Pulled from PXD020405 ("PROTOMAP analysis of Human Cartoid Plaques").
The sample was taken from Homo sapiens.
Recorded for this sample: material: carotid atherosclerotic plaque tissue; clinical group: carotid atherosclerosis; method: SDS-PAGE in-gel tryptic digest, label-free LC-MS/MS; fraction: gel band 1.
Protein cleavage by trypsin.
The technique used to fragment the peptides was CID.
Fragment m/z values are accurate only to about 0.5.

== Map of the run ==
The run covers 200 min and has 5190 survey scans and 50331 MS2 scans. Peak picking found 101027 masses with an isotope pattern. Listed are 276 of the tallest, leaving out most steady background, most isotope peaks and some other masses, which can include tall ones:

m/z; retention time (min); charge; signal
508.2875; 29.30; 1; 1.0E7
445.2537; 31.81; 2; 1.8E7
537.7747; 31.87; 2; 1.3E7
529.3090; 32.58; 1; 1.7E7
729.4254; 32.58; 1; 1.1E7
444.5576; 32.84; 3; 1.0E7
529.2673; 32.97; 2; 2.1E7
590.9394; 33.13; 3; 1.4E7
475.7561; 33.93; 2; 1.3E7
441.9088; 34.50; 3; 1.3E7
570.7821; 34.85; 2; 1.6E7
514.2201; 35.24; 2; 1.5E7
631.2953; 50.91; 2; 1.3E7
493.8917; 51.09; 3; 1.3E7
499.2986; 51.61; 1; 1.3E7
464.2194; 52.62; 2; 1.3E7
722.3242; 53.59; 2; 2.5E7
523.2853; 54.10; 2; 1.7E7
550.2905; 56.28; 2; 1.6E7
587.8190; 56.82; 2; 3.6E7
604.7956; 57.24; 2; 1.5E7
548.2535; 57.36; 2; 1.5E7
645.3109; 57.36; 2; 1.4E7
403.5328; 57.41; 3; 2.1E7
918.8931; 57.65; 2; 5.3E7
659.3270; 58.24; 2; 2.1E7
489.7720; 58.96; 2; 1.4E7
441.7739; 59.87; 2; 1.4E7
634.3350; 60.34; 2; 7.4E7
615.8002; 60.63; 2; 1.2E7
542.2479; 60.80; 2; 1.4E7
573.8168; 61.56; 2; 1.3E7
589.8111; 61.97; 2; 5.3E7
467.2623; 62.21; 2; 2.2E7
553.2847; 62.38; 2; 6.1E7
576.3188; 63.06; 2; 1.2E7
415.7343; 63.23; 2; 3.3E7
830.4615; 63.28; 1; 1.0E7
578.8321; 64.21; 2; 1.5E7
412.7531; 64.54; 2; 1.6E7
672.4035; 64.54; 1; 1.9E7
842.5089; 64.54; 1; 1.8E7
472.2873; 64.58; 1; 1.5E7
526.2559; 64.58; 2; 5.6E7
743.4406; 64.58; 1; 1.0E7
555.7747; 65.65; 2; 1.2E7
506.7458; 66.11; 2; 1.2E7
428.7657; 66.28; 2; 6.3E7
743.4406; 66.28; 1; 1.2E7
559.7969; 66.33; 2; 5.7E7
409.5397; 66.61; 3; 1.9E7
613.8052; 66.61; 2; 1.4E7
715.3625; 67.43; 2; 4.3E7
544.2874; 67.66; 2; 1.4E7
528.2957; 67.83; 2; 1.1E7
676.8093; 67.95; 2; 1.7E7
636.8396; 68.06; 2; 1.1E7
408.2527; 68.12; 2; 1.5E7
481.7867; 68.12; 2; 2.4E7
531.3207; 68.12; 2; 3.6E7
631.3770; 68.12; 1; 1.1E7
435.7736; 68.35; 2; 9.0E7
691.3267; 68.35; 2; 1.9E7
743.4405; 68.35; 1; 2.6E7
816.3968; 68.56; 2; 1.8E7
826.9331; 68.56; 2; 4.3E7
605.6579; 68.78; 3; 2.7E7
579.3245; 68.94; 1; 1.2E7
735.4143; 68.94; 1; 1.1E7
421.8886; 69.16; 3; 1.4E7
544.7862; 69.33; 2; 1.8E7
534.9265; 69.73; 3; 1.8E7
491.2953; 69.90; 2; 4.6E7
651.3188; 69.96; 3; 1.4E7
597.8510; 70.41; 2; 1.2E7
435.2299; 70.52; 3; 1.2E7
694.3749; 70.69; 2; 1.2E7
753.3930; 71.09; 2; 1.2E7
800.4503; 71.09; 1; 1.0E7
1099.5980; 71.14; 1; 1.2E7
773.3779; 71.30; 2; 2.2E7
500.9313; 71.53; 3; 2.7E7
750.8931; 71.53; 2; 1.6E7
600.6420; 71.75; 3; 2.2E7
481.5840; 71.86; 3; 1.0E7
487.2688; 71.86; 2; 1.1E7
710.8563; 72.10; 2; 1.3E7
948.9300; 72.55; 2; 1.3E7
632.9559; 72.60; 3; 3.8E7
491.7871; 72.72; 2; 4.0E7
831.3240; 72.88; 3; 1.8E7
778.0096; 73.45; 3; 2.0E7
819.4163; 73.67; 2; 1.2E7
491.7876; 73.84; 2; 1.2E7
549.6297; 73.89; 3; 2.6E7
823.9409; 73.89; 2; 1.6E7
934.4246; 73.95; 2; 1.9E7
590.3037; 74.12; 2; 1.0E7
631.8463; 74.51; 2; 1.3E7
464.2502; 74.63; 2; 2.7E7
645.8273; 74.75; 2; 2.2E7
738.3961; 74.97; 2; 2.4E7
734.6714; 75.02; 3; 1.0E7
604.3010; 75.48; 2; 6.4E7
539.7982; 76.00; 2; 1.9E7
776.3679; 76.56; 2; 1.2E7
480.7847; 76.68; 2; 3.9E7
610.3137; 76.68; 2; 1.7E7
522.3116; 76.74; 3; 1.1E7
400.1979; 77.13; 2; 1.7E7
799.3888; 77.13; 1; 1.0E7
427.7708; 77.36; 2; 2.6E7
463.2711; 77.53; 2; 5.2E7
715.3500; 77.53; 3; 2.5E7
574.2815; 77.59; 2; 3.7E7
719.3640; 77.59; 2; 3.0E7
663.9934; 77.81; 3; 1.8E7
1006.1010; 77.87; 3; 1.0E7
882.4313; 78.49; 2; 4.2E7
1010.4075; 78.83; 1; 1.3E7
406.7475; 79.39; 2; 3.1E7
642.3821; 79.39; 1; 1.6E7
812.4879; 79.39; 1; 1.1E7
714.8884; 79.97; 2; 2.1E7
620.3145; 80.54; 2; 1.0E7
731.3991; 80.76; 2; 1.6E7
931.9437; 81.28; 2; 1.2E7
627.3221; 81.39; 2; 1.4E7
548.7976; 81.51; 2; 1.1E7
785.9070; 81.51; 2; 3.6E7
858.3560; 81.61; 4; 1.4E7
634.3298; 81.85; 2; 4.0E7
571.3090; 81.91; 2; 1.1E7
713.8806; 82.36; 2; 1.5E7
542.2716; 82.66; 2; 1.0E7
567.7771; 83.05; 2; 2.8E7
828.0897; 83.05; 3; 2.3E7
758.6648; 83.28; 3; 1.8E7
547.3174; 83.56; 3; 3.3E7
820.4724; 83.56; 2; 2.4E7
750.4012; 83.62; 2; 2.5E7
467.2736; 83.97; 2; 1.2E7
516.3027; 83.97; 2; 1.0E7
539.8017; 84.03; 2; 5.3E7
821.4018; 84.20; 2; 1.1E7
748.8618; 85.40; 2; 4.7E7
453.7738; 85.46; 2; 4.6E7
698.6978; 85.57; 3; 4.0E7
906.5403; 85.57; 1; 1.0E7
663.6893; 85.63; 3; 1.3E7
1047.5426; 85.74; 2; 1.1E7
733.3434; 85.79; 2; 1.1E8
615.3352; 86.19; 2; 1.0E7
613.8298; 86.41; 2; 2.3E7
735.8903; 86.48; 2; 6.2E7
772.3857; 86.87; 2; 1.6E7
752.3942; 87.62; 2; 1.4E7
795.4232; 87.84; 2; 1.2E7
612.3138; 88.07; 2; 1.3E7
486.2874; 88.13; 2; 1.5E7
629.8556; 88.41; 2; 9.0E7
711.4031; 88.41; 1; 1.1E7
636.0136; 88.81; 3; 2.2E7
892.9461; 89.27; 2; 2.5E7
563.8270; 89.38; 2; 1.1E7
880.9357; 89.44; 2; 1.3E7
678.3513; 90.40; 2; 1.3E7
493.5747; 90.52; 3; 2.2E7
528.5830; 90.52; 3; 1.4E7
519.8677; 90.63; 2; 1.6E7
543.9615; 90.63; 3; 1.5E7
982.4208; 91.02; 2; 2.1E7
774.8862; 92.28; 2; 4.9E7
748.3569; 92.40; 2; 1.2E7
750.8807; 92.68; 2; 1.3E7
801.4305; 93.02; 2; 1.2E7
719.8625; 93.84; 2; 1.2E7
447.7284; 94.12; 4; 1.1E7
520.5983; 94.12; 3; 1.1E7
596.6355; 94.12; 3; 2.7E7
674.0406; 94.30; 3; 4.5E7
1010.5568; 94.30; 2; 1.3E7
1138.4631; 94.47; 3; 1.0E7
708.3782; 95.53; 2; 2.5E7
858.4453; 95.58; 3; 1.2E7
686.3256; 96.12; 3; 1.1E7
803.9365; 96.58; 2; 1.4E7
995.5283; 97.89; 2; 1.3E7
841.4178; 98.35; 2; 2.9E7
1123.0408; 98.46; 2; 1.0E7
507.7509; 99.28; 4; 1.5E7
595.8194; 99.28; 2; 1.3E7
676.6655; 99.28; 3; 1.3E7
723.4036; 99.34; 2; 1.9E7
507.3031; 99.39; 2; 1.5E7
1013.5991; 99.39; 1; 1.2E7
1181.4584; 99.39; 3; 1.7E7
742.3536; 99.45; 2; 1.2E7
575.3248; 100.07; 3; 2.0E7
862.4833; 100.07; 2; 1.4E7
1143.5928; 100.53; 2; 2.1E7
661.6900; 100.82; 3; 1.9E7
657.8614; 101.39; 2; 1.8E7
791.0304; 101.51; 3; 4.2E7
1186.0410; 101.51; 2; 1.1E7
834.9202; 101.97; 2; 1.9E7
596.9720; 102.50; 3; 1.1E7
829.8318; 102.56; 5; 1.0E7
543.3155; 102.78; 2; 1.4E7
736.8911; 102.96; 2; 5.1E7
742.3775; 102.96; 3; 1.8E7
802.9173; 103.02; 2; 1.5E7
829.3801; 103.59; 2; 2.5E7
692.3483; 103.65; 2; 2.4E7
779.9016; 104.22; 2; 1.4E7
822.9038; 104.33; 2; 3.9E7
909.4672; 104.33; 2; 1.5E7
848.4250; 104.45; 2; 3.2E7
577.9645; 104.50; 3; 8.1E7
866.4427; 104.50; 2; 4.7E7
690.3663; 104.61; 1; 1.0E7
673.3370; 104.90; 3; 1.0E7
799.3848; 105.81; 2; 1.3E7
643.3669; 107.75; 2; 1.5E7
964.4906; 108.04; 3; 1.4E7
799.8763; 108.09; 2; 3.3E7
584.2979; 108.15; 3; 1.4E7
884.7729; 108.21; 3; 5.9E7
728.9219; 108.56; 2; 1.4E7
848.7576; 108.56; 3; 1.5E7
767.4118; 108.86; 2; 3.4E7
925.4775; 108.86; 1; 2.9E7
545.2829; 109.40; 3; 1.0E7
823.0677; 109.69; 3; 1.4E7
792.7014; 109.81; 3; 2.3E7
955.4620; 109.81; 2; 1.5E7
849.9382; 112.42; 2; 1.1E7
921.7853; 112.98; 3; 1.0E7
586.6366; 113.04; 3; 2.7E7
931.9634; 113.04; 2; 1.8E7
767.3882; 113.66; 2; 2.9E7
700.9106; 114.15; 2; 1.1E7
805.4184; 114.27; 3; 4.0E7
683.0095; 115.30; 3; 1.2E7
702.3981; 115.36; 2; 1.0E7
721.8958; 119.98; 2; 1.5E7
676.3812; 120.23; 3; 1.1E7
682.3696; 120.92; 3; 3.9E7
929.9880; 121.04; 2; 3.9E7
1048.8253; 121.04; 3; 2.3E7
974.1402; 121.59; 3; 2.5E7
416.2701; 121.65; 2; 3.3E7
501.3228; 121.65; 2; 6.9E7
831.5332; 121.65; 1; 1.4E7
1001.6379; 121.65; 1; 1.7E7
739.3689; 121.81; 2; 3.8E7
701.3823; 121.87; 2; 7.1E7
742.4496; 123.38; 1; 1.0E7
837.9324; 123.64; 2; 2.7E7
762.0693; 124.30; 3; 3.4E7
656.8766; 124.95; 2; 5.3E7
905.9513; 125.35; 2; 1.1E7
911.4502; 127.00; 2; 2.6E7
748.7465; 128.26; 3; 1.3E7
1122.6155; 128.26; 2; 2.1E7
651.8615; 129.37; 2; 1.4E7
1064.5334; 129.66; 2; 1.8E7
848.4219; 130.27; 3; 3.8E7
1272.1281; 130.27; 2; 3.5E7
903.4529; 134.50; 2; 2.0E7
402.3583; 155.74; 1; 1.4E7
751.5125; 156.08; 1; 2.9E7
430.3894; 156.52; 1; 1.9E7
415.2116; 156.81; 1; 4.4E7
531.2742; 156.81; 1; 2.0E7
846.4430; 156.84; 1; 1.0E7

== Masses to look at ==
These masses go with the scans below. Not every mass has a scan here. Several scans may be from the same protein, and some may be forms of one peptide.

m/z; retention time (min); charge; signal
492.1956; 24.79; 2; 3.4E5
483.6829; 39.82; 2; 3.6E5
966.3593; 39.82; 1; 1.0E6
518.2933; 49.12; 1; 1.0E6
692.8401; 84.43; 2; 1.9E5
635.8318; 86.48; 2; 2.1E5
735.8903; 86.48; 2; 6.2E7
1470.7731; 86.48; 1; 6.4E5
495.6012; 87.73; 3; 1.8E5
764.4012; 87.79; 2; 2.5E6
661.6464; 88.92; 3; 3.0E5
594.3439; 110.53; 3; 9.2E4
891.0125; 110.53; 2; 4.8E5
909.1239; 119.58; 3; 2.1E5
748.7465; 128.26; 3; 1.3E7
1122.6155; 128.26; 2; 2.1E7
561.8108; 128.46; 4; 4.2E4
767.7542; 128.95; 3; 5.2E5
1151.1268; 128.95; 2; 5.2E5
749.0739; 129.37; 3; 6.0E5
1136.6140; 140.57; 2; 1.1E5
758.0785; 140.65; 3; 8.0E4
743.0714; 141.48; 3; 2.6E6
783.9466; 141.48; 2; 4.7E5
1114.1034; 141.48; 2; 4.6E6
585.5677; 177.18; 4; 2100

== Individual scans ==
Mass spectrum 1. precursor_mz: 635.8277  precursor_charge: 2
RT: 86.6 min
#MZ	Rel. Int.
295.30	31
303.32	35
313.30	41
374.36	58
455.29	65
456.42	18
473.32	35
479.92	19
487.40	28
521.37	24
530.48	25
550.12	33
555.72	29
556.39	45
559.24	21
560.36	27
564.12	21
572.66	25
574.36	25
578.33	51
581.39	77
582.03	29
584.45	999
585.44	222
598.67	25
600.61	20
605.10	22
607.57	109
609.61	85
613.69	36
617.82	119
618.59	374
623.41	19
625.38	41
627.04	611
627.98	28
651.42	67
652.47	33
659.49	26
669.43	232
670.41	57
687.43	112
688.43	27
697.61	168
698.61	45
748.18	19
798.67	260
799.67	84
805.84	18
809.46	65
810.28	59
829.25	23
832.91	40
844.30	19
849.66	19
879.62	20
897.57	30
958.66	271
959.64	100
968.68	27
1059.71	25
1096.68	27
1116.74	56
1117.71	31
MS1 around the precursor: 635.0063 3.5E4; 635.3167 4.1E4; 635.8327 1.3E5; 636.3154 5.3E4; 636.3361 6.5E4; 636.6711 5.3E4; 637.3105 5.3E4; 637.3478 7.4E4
Likeliest peptide: GPGTC(+57.02)TLPLAQR [probable, 90%]
Interpreted peaks:
295.30: b4-H2O
303.32: y2
313.30: b4
374.36: y3
455.29: b5-H2O
456.42: b5-H2O 13C
473.32: b5
487.40: y4
530.48: y9++
556.39: b6-H2O
574.36: b6
584.45: y5
585.44: y5 13C
607.57: y11++
627.04: p-H2O++
659.49: a7
669.43: b7-H2O
670.41: b7-H2O 13C
687.43: b7
688.43: b7 13C
697.61: y6
698.61: y6 13C
798.67: y7
799.67: y7 13C
879.62: b9-H2O
897.57: b9
958.66: y8
959.64: y8 13C
968.68: b10
1059.71: y9
1096.68: b11
1116.74: y10
1117.71: y10 13C

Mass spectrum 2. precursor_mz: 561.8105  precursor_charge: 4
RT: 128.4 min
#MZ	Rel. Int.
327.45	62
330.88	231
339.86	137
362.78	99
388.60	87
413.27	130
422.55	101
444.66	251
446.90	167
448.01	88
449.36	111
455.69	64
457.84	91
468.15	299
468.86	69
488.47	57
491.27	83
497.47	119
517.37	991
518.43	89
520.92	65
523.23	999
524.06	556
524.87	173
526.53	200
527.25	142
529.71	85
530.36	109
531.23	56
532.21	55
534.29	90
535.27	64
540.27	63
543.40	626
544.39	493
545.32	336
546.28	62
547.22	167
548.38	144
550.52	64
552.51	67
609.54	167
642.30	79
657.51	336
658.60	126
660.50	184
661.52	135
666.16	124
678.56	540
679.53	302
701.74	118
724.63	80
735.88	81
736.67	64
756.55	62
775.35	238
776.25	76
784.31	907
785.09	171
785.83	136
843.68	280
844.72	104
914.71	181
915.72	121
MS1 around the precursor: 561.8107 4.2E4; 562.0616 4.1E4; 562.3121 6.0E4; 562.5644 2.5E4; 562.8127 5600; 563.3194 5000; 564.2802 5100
Likeliest peptide: QSTFTLPLSNQLASVNPSLVK [probable, 90%]
Interpreted peaks:
422.55: y8++
543.40: y5
609.54: b11++
657.51: y6
658.60: y6 13C
660.50: b6-H2O
666.16: b12++
678.56: b6
679.53: b6 13C
701.74: b13++
735.88: y14++ or b14-H2O++
756.55: y7
784.31: y15++
843.68: y8
844.72: y8 13C
914.71: y9
915.72: y9 13C

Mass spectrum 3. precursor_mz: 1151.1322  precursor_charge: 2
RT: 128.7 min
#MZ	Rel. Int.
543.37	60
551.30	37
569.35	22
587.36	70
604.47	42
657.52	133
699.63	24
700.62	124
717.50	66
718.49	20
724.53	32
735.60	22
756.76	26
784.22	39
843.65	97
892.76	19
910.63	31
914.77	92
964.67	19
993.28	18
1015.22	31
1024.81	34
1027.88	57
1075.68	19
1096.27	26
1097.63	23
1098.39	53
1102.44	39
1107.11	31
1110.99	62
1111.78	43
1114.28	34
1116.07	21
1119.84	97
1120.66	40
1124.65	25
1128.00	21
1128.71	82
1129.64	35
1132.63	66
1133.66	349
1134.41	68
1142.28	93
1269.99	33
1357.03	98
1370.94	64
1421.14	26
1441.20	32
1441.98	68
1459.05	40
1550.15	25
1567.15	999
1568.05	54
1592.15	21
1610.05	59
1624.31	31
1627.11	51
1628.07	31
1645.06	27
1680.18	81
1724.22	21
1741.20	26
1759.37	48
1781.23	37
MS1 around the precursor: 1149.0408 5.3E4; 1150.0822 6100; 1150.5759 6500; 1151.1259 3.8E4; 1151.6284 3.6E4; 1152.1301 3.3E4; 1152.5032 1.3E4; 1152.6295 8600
Against scan 2, the neutral mass is about 57.04 Da heavier. Shared peaks include that scan's y5, y6, y7, y8, y9 and y15++. Moved by the same mass: that scan's b6 to 735.60.
Likeliest peptide: (+57.02)-QSTFTLPLSNQLASVNPSLVK [favoured, 65%]; or other [outside chance, 35%]
Interpreted peaks:
543.37: y5
604.47: b5-H2O
657.52: y6
717.50: b6-H2O
735.60: b6
756.76: y7
784.22: y15++
843.65: y8
914.77: y9
1027.88: y10
1128.71: b10-H2O
1142.28: p-H2O++
1269.99: y12
1357.03: y13
1370.94: b12-NH3
1441.98: b13-NH3
1459.05: b13
1550.15: y15-NH3
1567.15: y15
1568.05: y15 13C
1627.11: b15-H2O
1645.06: b15
1680.18: y16
1741.20: b16-H2O
1781.23: y17

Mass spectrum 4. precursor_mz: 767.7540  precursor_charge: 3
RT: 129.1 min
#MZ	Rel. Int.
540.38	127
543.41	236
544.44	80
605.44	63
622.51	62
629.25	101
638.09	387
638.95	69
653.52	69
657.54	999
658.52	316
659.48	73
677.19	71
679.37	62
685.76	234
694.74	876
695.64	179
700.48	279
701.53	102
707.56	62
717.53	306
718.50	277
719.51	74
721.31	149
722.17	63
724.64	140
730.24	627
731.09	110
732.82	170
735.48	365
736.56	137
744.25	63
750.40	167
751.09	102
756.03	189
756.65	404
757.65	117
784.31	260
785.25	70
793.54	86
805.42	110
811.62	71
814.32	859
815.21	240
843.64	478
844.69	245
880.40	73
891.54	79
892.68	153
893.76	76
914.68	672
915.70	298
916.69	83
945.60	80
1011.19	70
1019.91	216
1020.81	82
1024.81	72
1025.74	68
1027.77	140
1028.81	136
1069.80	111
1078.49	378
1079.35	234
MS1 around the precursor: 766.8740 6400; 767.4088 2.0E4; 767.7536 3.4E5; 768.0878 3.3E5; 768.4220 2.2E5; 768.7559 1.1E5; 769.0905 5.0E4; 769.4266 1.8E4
Likeliest peptide: (+57.02)-QSTFTLPLSNQLASVNPSLVK [outside chance, 30%]; or other [favoured, 70%]
Interpreted peaks:
543.41: y5
544.44: y5 13C
605.44: b5-NH3
622.51: b5
638.09: b11++
657.54: y6
658.52: y6 13C
694.74: b12++
717.53: b6-H2O
730.24: b13++
735.48: b6
736.56: b6 13C
756.65: y7
757.65: y7 13C
784.31: y15++
814.32: b15-H2O++
843.64: y8
844.69: y8 13C
914.68: y9
915.70: y9 13C
945.60: b8
1027.77: y10
1078.49: b20++

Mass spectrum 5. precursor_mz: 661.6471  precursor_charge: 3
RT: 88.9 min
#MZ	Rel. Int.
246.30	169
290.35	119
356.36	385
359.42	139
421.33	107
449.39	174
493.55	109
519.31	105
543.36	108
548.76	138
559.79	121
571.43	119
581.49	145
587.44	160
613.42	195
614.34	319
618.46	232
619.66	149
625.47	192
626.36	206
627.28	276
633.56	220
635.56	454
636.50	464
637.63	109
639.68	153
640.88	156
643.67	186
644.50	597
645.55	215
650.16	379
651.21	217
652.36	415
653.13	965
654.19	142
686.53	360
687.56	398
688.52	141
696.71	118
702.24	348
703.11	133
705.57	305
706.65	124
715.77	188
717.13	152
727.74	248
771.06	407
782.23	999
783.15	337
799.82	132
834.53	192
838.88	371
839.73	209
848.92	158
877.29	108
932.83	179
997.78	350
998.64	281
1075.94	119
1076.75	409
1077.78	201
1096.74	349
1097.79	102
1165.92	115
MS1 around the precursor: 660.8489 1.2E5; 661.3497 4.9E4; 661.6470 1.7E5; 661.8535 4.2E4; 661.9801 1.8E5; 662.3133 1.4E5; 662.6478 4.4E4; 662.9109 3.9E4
Likeliest peptide: GSYLC(+57.02)TC(+57.02)RPGLMLDPSR [secure, 99%]
Interpreted peaks:
421.33: b4
493.55: y9++
571.43: y10++
587.44: y5
633.56: b11++
702.24: y12++
782.23: y13++
838.88: y14++

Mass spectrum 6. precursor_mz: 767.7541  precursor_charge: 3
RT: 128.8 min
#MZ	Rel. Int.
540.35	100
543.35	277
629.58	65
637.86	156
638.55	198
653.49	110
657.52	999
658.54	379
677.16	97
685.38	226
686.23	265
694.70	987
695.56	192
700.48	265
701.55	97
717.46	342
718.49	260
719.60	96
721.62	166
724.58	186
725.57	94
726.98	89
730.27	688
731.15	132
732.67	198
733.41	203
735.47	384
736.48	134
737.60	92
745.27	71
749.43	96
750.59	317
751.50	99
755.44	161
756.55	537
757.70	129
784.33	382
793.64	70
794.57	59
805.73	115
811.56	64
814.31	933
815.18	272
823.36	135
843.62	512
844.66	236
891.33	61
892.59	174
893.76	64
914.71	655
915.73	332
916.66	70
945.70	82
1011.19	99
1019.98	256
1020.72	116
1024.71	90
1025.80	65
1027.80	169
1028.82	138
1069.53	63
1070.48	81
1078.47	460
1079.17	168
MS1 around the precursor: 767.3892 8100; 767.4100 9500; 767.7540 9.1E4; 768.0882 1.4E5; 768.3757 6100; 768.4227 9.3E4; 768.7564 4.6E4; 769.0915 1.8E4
Likeliest peptide: (+57.02)-QSTFTLPLSNQLASVNPSLVK [outside chance, 30%]; or other [favoured, 70%]
Interpreted peaks:
543.35: y5
637.86: b11++
657.52: y6
658.54: y6 13C
694.70: b12++
717.46: b6-H2O
730.27: b13++
735.47: b6 or y14++
756.55: y7
757.70: y7 13C
784.33: y15++
843.62: y8
844.66: y8 13C
891.33: y17++
914.71: y9
915.73: y9 13C
945.70: b8
1027.80: y10
1078.47: b20++

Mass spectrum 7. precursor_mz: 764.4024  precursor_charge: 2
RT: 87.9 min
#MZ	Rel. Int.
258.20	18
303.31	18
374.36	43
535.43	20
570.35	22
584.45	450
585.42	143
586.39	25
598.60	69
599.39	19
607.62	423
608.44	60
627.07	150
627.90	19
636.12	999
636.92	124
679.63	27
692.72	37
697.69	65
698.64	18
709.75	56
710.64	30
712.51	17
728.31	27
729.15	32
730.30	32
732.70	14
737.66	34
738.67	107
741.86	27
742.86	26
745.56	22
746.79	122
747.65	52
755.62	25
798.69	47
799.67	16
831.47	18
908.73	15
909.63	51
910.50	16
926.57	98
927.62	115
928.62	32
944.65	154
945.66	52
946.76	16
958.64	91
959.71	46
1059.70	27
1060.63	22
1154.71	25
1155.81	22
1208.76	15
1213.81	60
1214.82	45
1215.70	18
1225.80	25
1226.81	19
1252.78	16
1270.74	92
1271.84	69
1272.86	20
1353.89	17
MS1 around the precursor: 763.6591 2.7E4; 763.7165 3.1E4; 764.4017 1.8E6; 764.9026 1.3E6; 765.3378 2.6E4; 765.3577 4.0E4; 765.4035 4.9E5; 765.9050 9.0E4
Relative to scan 1, this peptide measures about 257.15 Da heavier. Recurring here: scan 1's y2, y3, y5, y6, y7, y8, y9 and y11++. Moved by the same mass: that scan's b4 to 570.35 (b6 here), b5 to 730.30 (b7 here), b7 to 944.65 (b9 here), b9 to 1154.71 (b11 here), b10 to 1225.80 (b12 here).
Likeliest peptide: (+57.02)-SLGPGTC(+57.02)TLPLAQR [favoured, 80%]; or other [outside chance, 20%]
Interpreted peaks:
303.31: y2
374.36: y3
570.35: b6
584.45: y5
585.42: y5 13C
607.62: y11++
627.07: y12-H2O++
636.12: y12++
679.63: y6-H2O
692.72: y13++
697.69: y6
698.64: y6 13C
730.30: b7
755.62: p-H2O++
798.69: y7
799.67: y7 13C
926.57: b9-H2O
927.62: b9-NH3
928.62: b9-NH3 13C
944.65: b9
945.66: b9 13C
958.64: y8
959.71: y8 13C
1059.70: y9
1060.63: y9 13C
1154.71: b11
1155.81: b11 13C
1213.81: y11
1214.82: y11 13C
1225.80: b12
1226.81: b12 13C
1270.74: y12
1271.84: y12 13C
1353.89: b13

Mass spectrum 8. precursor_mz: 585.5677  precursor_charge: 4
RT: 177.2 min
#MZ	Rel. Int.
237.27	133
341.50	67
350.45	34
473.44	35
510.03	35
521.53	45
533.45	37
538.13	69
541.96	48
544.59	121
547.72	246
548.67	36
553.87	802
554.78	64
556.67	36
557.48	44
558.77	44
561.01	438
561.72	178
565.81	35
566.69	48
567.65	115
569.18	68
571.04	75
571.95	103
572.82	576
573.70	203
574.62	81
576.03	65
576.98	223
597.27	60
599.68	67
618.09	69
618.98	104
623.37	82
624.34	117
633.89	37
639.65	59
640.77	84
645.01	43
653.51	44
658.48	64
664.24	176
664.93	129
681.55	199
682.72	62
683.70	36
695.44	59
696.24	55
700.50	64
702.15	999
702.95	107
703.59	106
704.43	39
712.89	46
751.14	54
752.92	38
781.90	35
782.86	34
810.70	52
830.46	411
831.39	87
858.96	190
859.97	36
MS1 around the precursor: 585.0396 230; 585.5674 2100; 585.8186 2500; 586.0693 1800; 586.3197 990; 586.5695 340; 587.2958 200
Likeliest peptide: unassigned

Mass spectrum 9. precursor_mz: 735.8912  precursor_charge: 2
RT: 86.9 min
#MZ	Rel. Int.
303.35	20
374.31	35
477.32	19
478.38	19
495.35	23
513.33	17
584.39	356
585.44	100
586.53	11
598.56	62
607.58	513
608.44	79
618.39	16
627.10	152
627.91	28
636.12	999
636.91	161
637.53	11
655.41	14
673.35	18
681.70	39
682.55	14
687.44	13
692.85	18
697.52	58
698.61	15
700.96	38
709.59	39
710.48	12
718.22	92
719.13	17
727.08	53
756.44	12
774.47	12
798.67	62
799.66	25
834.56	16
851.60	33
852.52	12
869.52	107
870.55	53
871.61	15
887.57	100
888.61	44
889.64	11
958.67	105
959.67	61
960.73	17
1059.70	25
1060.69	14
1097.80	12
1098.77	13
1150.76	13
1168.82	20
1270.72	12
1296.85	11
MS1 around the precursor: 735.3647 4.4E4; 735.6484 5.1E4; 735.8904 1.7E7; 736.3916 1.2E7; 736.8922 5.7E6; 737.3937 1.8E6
Relative to scan 1, the neutral mass is about 200.13 Da heavier. The two peak together, so the shorter may have broken off the longer in the ion source. The peaks in common include scan 1's y3, y5, y6, y7, y8, y9 and y11++. Moved by the same mass: that scan's b6 to 774.47 (b8 here), b7 to 887.57 (b9 here).
Likeliest peptide: SLGPGTC(+57.02)TLPLAQR [secure, 99%]
Interpreted peaks:
374.31: y3
495.35: b6-H2O
584.39: y5
585.44: y5 13C
598.56: y11-H2O++
607.58: y11++
627.10: y12-H2O++
636.12: y12++
697.52: y6
698.61: y6 13C
727.08: p-H2O++
774.47: b8
798.67: y7
799.66: y7 13C
869.52: b9-H2O
887.57: b9
888.61: b9 13C
958.67: y8
959.67: y8 13C
1059.70: y9
1060.69: y9 13C

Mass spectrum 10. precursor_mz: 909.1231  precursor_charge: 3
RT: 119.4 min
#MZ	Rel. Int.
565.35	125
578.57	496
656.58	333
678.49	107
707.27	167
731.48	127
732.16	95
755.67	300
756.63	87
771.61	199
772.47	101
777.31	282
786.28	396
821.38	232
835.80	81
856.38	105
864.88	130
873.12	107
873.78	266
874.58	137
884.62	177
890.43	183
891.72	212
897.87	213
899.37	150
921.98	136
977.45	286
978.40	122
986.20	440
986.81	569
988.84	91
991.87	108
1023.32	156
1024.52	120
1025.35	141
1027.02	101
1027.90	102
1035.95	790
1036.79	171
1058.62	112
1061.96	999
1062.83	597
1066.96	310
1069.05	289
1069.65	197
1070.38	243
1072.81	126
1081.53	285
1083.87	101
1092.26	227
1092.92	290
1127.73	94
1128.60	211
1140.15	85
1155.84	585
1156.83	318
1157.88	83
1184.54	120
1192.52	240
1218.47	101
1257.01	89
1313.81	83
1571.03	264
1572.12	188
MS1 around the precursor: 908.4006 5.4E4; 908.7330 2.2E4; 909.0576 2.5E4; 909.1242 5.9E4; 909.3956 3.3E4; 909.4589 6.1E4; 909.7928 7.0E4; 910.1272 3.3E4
Likeliest peptide: GGVEEALVENSVETRPPPWLPASPGH [secure, 99%]
Interpreted peaks:
565.35: y6
578.57: y11++
656.58: b7
678.49: y7
707.27: y13++
755.67: b8
756.63: b8 13C
771.61: y14++
786.28: b15++
821.38: y15++
864.88: y16++ or y8
884.62: b9
986.20: y18++
1035.95: y19++
1058.62: y10
1081.53: b20++
1092.26: y20++
1127.73: y21++
1155.84: y11
1156.83: y11 13C
1192.52: y22++
1257.01: y23++
1313.81: b13
1571.03: b15
1572.12: b15 13C

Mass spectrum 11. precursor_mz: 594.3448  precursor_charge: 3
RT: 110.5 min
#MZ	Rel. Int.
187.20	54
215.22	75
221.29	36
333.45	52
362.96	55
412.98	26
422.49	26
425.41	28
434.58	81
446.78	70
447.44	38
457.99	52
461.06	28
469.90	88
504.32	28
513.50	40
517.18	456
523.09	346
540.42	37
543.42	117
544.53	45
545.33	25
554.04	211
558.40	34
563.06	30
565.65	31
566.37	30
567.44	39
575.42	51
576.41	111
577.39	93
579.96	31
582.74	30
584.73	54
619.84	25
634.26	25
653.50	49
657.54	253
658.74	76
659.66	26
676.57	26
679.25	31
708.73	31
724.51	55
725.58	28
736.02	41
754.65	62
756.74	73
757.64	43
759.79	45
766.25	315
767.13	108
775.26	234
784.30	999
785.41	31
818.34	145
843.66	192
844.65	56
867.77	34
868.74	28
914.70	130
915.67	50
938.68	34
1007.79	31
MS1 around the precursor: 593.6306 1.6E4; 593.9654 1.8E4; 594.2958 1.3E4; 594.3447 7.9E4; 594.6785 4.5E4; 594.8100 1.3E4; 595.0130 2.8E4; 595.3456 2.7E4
Relative to scan 2, this peptide measures about 463.20 Da lighter. The peaks in common include scan 2's y5, y6, y7, y8, y8++, y9 and y15++. Shifted by that mass, divided by the ion's charge: scan 2's b6 to 215.22 (b2 here), b12++ to 434.58 (b8++ here), b13++ to 469.90 (b9++ here).
Likeliest peptide: TLPLSNQLASVNPSLVK [secure, 99%]
Interpreted peaks:
187.20: a2
215.22: b2
422.49: y8++
434.58: b8++
457.99: y9++
469.90: b9++
543.42: y5
544.53: y5 13C
554.04: b11-H2O++
657.54: y6
679.25: y13++
754.65: b7
756.74: y7
757.64: y7 13C
775.26: y15-H2O++
784.30: y15++
818.34: b16++
843.66: y8
844.65: y8 13C
867.77: b8
914.70: y9
915.67: y9 13C
938.68: b9

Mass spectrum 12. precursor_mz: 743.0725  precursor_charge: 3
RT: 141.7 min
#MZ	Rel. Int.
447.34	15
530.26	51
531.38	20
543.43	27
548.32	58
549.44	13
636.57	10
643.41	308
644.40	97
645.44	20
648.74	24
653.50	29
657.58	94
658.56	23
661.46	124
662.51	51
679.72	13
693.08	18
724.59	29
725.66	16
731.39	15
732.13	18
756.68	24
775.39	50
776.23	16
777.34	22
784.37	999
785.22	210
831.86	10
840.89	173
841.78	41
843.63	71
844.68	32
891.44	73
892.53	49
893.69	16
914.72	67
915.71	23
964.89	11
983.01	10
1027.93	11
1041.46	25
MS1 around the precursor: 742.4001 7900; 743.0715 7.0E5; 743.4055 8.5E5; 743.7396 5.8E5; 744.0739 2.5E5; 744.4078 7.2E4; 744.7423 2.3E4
Relative to scan 2, the neutral mass is about 17.02 Da lighter. Shared peaks include that scan's y5, y7, y8, y9 and y15++. Moved by the same mass: that scan's b6 to 661.46.
Likeliest peptide: (-17.03)-QSTFTLPLSNQLASVNPSLVK [secure, 99%]
Interpreted peaks:
530.26: b5-H2O
531.38: b5-H2O 13C
543.43: y5
548.32: b5
549.44: b5 13C
643.41: b6-H2O
657.58: y6 or b12++
661.46: b6
662.51: b6 13C
756.68: y7
784.37: y15++
840.89: y16++
843.63: y8
844.68: y8 13C
914.72: y9
915.71: y9 13C

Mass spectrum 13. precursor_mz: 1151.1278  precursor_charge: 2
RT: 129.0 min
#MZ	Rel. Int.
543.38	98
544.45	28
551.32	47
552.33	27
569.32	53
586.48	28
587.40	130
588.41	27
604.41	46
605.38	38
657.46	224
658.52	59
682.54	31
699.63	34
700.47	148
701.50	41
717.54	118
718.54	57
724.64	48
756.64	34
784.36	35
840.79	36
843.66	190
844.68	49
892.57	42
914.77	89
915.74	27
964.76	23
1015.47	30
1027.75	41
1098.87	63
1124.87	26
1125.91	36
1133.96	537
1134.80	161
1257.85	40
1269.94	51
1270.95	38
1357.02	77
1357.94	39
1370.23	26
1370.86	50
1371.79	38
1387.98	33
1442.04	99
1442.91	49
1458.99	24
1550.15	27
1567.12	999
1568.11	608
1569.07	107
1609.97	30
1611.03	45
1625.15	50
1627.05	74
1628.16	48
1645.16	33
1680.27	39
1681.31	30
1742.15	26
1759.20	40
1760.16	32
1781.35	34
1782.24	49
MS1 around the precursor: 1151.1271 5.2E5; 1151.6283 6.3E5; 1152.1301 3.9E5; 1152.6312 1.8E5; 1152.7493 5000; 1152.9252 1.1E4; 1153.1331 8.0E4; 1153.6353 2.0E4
Against scan 2, this peptide measures about 57.03 Da heavier. The peaks in common include that scan's y5, y6, y7, y8 and y9.
Likeliest peptide: (+57.02)-QSTFTLPLSNQLASVNPSLVK [uncertain, 50%]; or other [uncertain, 50%]
Interpreted peaks:
543.38: y5
544.45: y5 13C
604.41: b5-H2O
657.46: y6
658.52: y6 13C
717.54: b6-H2O
756.64: y7
840.79: y16++
843.66: y8
844.68: y8 13C
914.77: y9
915.74: y9 13C
964.76: y18++
1027.75: y10
1257.85: b11-NH3
1269.94: y12
1270.95: y12 13C
1357.02: y13
1357.94: y13 13C
1370.86: b12-NH3
1371.79: b12-NH3 13C
1387.98: b12
1442.04: b13-NH3
1442.91: b13-NH3 13C
1458.99: b13
1550.15: y15-NH3
1567.12: y15
1568.11: y15 13C
1627.05: b15-H2O
1645.16: b15
1680.27: y16
1681.31: y16 13C
1742.15: b16-NH3
1759.20: b16
1760.16: b16 13C
1781.35: y17

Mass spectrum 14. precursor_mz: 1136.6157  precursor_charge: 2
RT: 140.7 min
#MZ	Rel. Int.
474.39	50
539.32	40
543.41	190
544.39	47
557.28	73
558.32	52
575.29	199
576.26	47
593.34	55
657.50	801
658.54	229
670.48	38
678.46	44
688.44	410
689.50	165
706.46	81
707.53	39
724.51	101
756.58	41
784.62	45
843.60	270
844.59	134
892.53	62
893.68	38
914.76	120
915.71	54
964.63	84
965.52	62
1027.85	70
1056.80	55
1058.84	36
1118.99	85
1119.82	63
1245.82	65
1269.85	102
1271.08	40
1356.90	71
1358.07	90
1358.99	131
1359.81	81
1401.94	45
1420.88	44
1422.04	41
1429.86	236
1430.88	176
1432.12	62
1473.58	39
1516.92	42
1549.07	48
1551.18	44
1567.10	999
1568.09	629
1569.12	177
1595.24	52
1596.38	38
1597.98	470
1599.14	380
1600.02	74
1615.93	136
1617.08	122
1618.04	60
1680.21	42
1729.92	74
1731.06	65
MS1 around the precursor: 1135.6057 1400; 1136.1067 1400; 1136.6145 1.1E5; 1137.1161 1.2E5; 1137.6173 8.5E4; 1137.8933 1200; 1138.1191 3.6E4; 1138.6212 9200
Relative to scan 2, the neutral mass is about 28.00 Da heavier. Shared peaks include scan 2's y5, y6, y7, y8 and y9. Shifted by that mass: scan 2's b6 to 706.46.
Likeliest peptide: (+27.99)-QSTFTLPLSNQLASVNPSLVK [probable, 90%]
Interpreted peaks:
474.39: b4-H2O
543.41: y5
544.39: y5 13C
575.29: b5-H2O
593.34: b5
657.50: y6
658.54: y6 13C
678.46: a6
688.44: b6-H2O
706.46: b6
707.53: b6 13C
756.58: y7
843.60: y8
844.59: y8 13C
914.76: y9
915.71: y9 13C
964.63: y18++
1027.85: y10
1058.84: y20++
1245.82: b11
1269.85: y12
1356.90: y13
1358.99: b12
1359.81: b12 13C
1401.94: a13
1429.86: b13
1430.88: b13 13C
1516.92: b14
1549.07: y15-H2O
1567.10: y15
1568.09: y15 13C
1597.98: b15-H2O
1599.14: b15-H2O 13C
1615.93: b15
1617.08: b15 13C
1680.21: y16
1729.92: b16
1731.06: b16 13C

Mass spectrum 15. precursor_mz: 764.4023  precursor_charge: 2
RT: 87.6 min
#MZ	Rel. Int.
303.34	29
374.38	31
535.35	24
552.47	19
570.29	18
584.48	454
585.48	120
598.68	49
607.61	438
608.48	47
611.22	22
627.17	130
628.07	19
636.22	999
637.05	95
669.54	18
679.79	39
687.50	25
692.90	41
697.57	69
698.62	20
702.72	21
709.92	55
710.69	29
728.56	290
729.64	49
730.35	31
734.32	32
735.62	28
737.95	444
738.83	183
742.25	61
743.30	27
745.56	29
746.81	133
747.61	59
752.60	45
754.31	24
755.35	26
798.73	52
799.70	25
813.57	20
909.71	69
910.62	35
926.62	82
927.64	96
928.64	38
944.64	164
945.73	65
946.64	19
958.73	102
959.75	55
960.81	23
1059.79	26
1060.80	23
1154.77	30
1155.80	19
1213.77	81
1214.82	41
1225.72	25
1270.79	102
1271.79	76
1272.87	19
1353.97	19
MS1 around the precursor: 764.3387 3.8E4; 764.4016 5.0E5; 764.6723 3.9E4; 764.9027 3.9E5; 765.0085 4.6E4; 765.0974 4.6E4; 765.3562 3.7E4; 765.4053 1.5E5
Against scan 9, the neutral mass is about 57.02 Da heavier. The peaks in common include that scan's y3, y5, y6, y7, y8, y9, y11++ and y12++. Shifted by that mass: that scan's b9 to 944.64.
Likeliest peptide: (+57.02)-SLGPGTC(+57.02)TLPLAQR [favoured, 65%]; or other [outside chance, 35%]
Interpreted peaks:
303.34: y2
374.38: y3
552.47: b6-H2O
584.48: y5
585.48: y5 13C
607.61: y11++
627.17: y12-H2O++
636.22: y12++
697.57: y6
698.62: y6 13C
730.35: b7
798.73: y7
799.70: y7 13C
813.57: b8-H2O
926.62: b9-H2O
944.64: b9
945.73: b9 13C
958.73: y8
959.75: y8 13C
1059.79: y9
1154.77: b11
1155.80: b11 13C
1213.77: y11
1214.82: y11 13C
1225.72: b12
1270.79: y12
1271.79: y12 13C

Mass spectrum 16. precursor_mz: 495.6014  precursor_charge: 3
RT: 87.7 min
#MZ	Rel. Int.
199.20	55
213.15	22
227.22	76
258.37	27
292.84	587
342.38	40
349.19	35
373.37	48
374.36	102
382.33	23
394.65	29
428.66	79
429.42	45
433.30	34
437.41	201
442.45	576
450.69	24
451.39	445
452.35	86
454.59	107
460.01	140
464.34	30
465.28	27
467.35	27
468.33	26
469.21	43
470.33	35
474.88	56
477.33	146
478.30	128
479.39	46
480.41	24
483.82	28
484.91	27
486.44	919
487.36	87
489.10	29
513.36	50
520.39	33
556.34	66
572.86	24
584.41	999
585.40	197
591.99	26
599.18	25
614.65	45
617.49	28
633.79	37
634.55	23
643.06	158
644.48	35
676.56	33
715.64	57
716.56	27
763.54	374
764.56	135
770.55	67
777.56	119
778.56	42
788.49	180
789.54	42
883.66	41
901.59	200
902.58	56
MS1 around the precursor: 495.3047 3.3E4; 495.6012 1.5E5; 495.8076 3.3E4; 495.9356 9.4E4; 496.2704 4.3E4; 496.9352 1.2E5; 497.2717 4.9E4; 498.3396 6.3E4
Compared with scan 9, the neutral mass is about 14.01 Da heavier. Recurring here: that scan's y3 and y5. Shifted by that mass, divided by the ion's charge: that scan's b8 to 788.49, b9 to 901.59, y12++ to 643.06.
Likeliest peptide: SLGPGTC(+71.04)TLPLAQR [favoured, 70%]; or other [outside chance, 30%]
Interpreted peaks:
258.37: b3
292.84: y5++
374.36: y3
442.45: b9-H2O++
451.39: b9++
513.36: b6
584.41: y5
585.40: y5 13C
643.06: y12++
788.49: b8
789.54: b8 13C
901.59: b9
902.58: b9 13C

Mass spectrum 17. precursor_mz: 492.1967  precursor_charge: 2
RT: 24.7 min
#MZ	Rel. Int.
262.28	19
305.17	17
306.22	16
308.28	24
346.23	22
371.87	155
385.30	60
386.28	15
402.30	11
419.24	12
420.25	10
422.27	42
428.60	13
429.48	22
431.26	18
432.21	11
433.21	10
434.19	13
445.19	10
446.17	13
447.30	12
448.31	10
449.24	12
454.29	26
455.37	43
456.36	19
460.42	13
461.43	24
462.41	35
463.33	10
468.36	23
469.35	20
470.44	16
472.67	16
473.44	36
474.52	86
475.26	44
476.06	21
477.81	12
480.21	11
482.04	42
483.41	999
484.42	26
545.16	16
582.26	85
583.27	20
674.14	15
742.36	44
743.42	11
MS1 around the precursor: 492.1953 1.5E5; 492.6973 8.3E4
Likeliest peptide: QIC(+57.02)C(+57.02)C(+57.02)SR [secure, 99%]
Interpreted peaks:
371.87: y5++
385.30: b3-NH3
386.28: b3-NH3 13C
422.27: y3
483.41: p-H2O++
582.26: y4
583.27: y4 13C
742.36: y5
743.42: y5 13C

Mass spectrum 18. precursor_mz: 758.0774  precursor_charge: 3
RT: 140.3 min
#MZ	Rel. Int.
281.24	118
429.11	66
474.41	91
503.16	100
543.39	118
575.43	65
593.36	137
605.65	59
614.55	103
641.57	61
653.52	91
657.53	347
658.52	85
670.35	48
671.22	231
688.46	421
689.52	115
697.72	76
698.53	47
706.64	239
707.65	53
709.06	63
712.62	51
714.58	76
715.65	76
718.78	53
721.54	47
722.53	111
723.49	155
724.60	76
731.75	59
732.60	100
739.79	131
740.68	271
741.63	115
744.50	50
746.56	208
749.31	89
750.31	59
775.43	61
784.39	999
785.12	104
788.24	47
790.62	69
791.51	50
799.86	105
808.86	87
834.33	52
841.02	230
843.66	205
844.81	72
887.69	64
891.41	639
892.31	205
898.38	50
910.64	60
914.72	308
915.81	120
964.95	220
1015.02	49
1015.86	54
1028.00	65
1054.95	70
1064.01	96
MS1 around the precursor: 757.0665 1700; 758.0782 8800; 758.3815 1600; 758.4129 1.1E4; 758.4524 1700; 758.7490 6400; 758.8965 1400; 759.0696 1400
Same neutral mass as scan 14, in a different charge state and at about the same time. Shared peaks include that scan's b5, y5, y6, y8, y9 and y18++.
Likeliest peptide: (+27.99)-QSTFTLPLSNQLASVNPSLVK [probable, 85%]; or other [outside chance, 15%]
Interpreted peaks:
474.41: b4-H2O
543.39: y5
575.43: b5-H2O
593.36: b5
614.55: b11-H2O++
657.53: y6
658.52: y6 13C
671.22: b12-H2O++
688.46: b6-H2O
689.52: b6-H2O 13C
706.64: b13-H2O++ or b6
715.65: b13++
784.39: y15++
808.86: b15++
843.66: y8
844.81: y8 13C
891.41: y17++
914.72: y9
915.81: y9 13C
964.95: y18++
1064.01: b20++

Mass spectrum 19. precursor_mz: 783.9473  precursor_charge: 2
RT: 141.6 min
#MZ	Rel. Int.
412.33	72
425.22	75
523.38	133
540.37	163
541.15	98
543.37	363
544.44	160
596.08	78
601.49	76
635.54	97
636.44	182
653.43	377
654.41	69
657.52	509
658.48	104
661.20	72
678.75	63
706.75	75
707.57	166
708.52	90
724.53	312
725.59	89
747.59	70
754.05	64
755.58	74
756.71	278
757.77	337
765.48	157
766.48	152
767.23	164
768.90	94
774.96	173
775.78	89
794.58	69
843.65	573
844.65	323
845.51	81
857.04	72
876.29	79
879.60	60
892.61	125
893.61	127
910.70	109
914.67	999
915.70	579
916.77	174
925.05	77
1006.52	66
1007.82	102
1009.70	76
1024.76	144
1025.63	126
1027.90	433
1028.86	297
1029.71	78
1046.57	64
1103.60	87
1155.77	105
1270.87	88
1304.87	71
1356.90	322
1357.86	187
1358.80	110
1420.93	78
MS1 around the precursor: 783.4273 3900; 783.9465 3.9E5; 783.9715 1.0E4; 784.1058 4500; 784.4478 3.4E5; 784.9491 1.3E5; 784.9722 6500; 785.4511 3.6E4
Against scan 11, this peptide measures about 214.13 Da lighter. The peaks in common include that scan's y5, y6, y7, y8 and y9. Moved by the same mass: scan 11's b7 to 540.37 (b5 here), b8 to 653.43 (b6 here), b9 to 724.53 (b7 here).
Likeliest peptide: PLSNQLASVNPSLVK [secure, 99%]
Interpreted peaks:
412.33: b4
523.38: b5-NH3
540.37: b5
543.37: y5
544.44: y5 13C
635.54: b6-H2O or y12++
636.44: b6-NH3
653.43: b6
654.41: b6 13C
657.52: y6
658.48: y6 13C
707.57: b7-NH3
708.52: b7-NH3 13C
724.53: b7
725.59: b7 13C
756.71: y7
774.96: p-H2O++
794.58: b8-NH3
843.65: y8
844.65: y8 13C
892.61: b9-H2O
893.61: b9-NH3
910.70: b9
914.67: y9
915.70: y9 13C
1006.52: b10-H2O
1009.70: y10-H2O
1024.76: b10
1027.90: y10
1028.86: y10 13C
1155.77: y11
1304.87: b13-NH3
1356.90: y13
1357.86: y13 13C
1420.93: b14

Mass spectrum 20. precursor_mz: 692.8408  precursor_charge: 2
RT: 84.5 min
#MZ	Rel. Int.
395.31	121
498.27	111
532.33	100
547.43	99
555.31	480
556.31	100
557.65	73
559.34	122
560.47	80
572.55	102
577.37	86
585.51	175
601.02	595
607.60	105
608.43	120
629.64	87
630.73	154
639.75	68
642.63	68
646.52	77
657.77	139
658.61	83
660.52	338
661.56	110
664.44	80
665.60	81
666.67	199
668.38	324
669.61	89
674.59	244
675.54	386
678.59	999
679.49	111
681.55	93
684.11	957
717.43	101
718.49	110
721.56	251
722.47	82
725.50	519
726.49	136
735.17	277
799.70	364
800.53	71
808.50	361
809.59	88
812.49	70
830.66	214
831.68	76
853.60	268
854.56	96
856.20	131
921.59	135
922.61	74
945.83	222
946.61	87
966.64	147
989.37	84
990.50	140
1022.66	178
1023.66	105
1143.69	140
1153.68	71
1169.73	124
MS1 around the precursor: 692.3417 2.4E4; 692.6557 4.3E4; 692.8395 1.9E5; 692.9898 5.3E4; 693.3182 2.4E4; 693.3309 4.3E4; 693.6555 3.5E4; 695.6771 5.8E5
Likeliest peptide: unassigned

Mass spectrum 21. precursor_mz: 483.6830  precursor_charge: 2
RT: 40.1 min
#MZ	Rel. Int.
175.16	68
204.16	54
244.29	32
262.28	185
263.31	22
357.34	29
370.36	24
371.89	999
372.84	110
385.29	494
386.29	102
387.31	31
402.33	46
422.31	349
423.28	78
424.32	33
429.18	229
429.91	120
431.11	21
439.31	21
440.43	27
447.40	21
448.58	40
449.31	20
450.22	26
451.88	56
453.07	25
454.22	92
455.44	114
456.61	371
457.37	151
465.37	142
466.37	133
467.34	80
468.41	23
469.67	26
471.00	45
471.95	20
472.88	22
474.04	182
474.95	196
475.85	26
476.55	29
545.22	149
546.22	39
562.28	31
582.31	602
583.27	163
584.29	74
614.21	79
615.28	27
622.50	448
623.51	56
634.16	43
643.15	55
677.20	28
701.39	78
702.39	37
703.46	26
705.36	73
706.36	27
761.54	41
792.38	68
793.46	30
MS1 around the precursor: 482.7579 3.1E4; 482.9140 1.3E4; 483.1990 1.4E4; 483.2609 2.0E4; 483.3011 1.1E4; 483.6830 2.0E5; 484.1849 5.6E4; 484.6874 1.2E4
Relative to scan 17, the neutral mass is about 17.03 Da lighter. Shared peaks include that scan's y3, y4 and y5++.
Likeliest peptide: (-17.03)-QIC(+57.02)C(+57.02)C(+57.02)SR [secure, 98%]
Interpreted peaks:
175.16: y1
244.29: y2-H2O
262.28: y2
357.34: a3
371.89: y5++
385.29: b3
386.29: b3 13C
422.31: y3
423.28: y3 13C
474.95: p-H2O++
545.22: b4
546.22: b4 13C
582.31: y4
583.27: y4 13C
705.36: b5
706.36: b5 13C
792.38: b6
793.46: b6 13C

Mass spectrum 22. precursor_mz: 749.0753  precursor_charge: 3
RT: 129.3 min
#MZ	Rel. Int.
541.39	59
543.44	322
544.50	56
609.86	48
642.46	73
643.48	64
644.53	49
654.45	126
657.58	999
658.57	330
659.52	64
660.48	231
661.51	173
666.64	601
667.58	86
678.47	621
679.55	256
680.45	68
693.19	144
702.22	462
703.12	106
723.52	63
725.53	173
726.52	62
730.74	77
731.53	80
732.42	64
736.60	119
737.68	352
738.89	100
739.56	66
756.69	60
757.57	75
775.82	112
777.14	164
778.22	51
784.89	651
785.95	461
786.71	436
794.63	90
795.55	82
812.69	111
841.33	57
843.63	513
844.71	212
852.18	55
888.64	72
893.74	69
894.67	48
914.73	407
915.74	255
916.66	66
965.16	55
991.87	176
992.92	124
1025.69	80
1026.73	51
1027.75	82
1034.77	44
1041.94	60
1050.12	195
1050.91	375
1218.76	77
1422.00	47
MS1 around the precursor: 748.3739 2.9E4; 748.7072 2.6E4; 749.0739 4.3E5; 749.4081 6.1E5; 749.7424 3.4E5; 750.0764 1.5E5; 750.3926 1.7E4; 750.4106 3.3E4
Against scan 2, this peptide measures about 0.99 Da heavier. Recurring here: scan 2's b11++, b12++, b13++, y5, y6, y7, y8 and y9.
Likeliest peptide: QSTFTLPLSN(+0.98)QLASVNPSLVK [favoured, 70%]; or QSTFTLPLSNQ(+0.98)LASVNPSLVK [outside chance, 25%]
Positional isomers that this scan does not fully resolve.
Interpreted peaks (best match):
543.44: y5
544.50: y5 13C
609.86: b11++
657.58: y6
658.57: y6 13C
660.48: b6-H2O
666.64: b12++
678.47: b6
693.19: b13-H2O++
702.22: b13++
739.56: y7-NH3
756.69: y7
757.57: b7-H2O
784.89: y15++
841.33: y16++
843.63: y8
844.71: y8 13C
852.18: b16++
888.64: b8
914.73: y9
915.74: y9 13C
965.16: y18++
991.87: b19-H2O++
1027.75: y10
1050.12: b20++ or y20-H2O++
1218.76: b11

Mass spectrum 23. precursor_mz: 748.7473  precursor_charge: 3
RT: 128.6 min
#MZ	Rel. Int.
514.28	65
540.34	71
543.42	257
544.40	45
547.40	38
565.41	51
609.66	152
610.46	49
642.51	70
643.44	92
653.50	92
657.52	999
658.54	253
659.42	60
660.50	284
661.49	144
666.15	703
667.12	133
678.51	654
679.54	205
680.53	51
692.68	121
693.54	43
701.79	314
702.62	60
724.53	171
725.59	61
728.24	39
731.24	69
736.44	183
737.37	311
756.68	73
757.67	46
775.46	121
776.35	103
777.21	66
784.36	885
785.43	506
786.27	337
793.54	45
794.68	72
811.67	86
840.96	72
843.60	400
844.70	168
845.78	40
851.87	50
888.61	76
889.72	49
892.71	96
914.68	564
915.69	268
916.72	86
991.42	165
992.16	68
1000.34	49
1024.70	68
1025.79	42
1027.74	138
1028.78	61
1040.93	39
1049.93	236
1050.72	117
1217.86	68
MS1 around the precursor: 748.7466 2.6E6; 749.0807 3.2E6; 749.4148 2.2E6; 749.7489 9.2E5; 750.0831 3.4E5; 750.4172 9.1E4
Same neutral mass as scan 2, at another charge and at about the same time. Shared peaks include scan 2's b12++, b13++, y5, y6, y7, y8, y9 and y15++.
Likeliest peptide: QSTFTLPLSNQLASVNPSLVK [secure, 99%]
Interpreted peaks:
543.42: y5
544.40: y5 13C
547.40: b5-H2O
565.41: b5
609.66: b11++
657.52: y6
658.54: y6 13C
660.50: b6-H2O
661.49: b6-H2O 13C
666.15: b12++
678.51: b6
679.54: b6 13C
692.68: b13-H2O++
701.79: b13++
756.68: y7
757.67: y7 13C
775.46: b7
784.36: y15++
794.68: b15++
843.60: y8
844.70: y8 13C
888.61: b8
889.72: b8 13C
914.68: y9
915.69: y9 13C
1027.74: y10
1028.78: y10 13C
1049.93: b20++ or y20-H2O++
1217.86: b11

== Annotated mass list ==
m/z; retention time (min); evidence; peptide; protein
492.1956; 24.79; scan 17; QIC(+57.02)C(+57.02)C(+57.02)SR; LTBP2 (or a close relative)
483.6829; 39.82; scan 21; (-17.03)-QIC(+57.02)C(+57.02)C(+57.02)SR; LTBP2 (or a close relative)
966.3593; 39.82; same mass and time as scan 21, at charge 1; (-17.03)-QIC(+57.02)C(+57.02)C(+57.02)SR; LTBP2 (or a close relative)
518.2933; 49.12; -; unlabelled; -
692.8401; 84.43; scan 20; unlabelled; -
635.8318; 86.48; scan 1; GPGTC(+57.02)TLPLAQR; LTBP2
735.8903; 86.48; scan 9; SLGPGTC(+57.02)TLPLAQR; LTBP2
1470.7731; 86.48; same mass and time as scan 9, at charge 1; SLGPGTC(+57.02)TLPLAQR; LTBP2
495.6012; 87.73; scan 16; SLGPGTC(+71.04)TLPLAQR (uncertain); LTBP2, if the peptide is right
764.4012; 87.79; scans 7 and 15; (+57.02)-SLGPGTC(+57.02)TLPLAQR (uncertain); LTBP2, if the peptide is right
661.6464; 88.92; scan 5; GSYLC(+57.02)TC(+57.02)RPGLMLDPSR; LTBP2
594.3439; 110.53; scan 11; TLPLSNQLASVNPSLVK; LTBP2
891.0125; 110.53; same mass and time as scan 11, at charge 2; TLPLSNQLASVNPSLVK; LTBP2
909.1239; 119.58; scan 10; GGVEEALVENSVETRPPPWLPASPGH; LTBP2
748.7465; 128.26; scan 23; QSTFTLPLSNQLASVNPSLVK; LTBP2
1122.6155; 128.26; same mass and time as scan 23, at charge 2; QSTFTLPLSNQLASVNPSLVK; LTBP2
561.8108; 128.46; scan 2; QSTFTLPLSNQLASVNPSLVK; LTBP2
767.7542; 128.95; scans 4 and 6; (+57.02)-QSTFTLPLSNQLASVNPSLVK (only a guess); LTBP2, if the peptide is right
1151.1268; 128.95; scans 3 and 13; (+57.02)-QSTFTLPLSNQLASVNPSLVK (uncertain); LTBP2, if the peptide is right
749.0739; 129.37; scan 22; QSTFTLPLSN(+0.98)QLASVNPSLVK (site uncertain); LTBP2
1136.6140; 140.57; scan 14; (+27.99)-QSTFTLPLSNQLASVNPSLVK; LTBP2
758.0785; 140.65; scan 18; (+27.99)-QSTFTLPLSNQLASVNPSLVK; LTBP2
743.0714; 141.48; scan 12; (-17.03)-QSTFTLPLSNQLASVNPSLVK; LTBP2
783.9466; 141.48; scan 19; PLSNQLASVNPSLVK; LTBP2
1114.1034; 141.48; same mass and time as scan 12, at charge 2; (-17.03)-QSTFTLPLSNQLASVNPSLVK; LTBP2
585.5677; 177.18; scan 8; unlabelled; -

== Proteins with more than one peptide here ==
- Scans 1, 2, 5, 9, 10, 11, 12, 14, 17, 18, 19, 21, 22 and 23: 8 peptides of Latent-transforming growth factor beta-binding protein 2 (LTBP2, Q14767). These scans cover residues 455-475, 496-521, 642-658, 677-690 and 694-700 of its 1821 residues. 1 of the peptides could also come from a close relative. Scans 3, 4, 6, 7, 13, 15 and 16 may belong here too.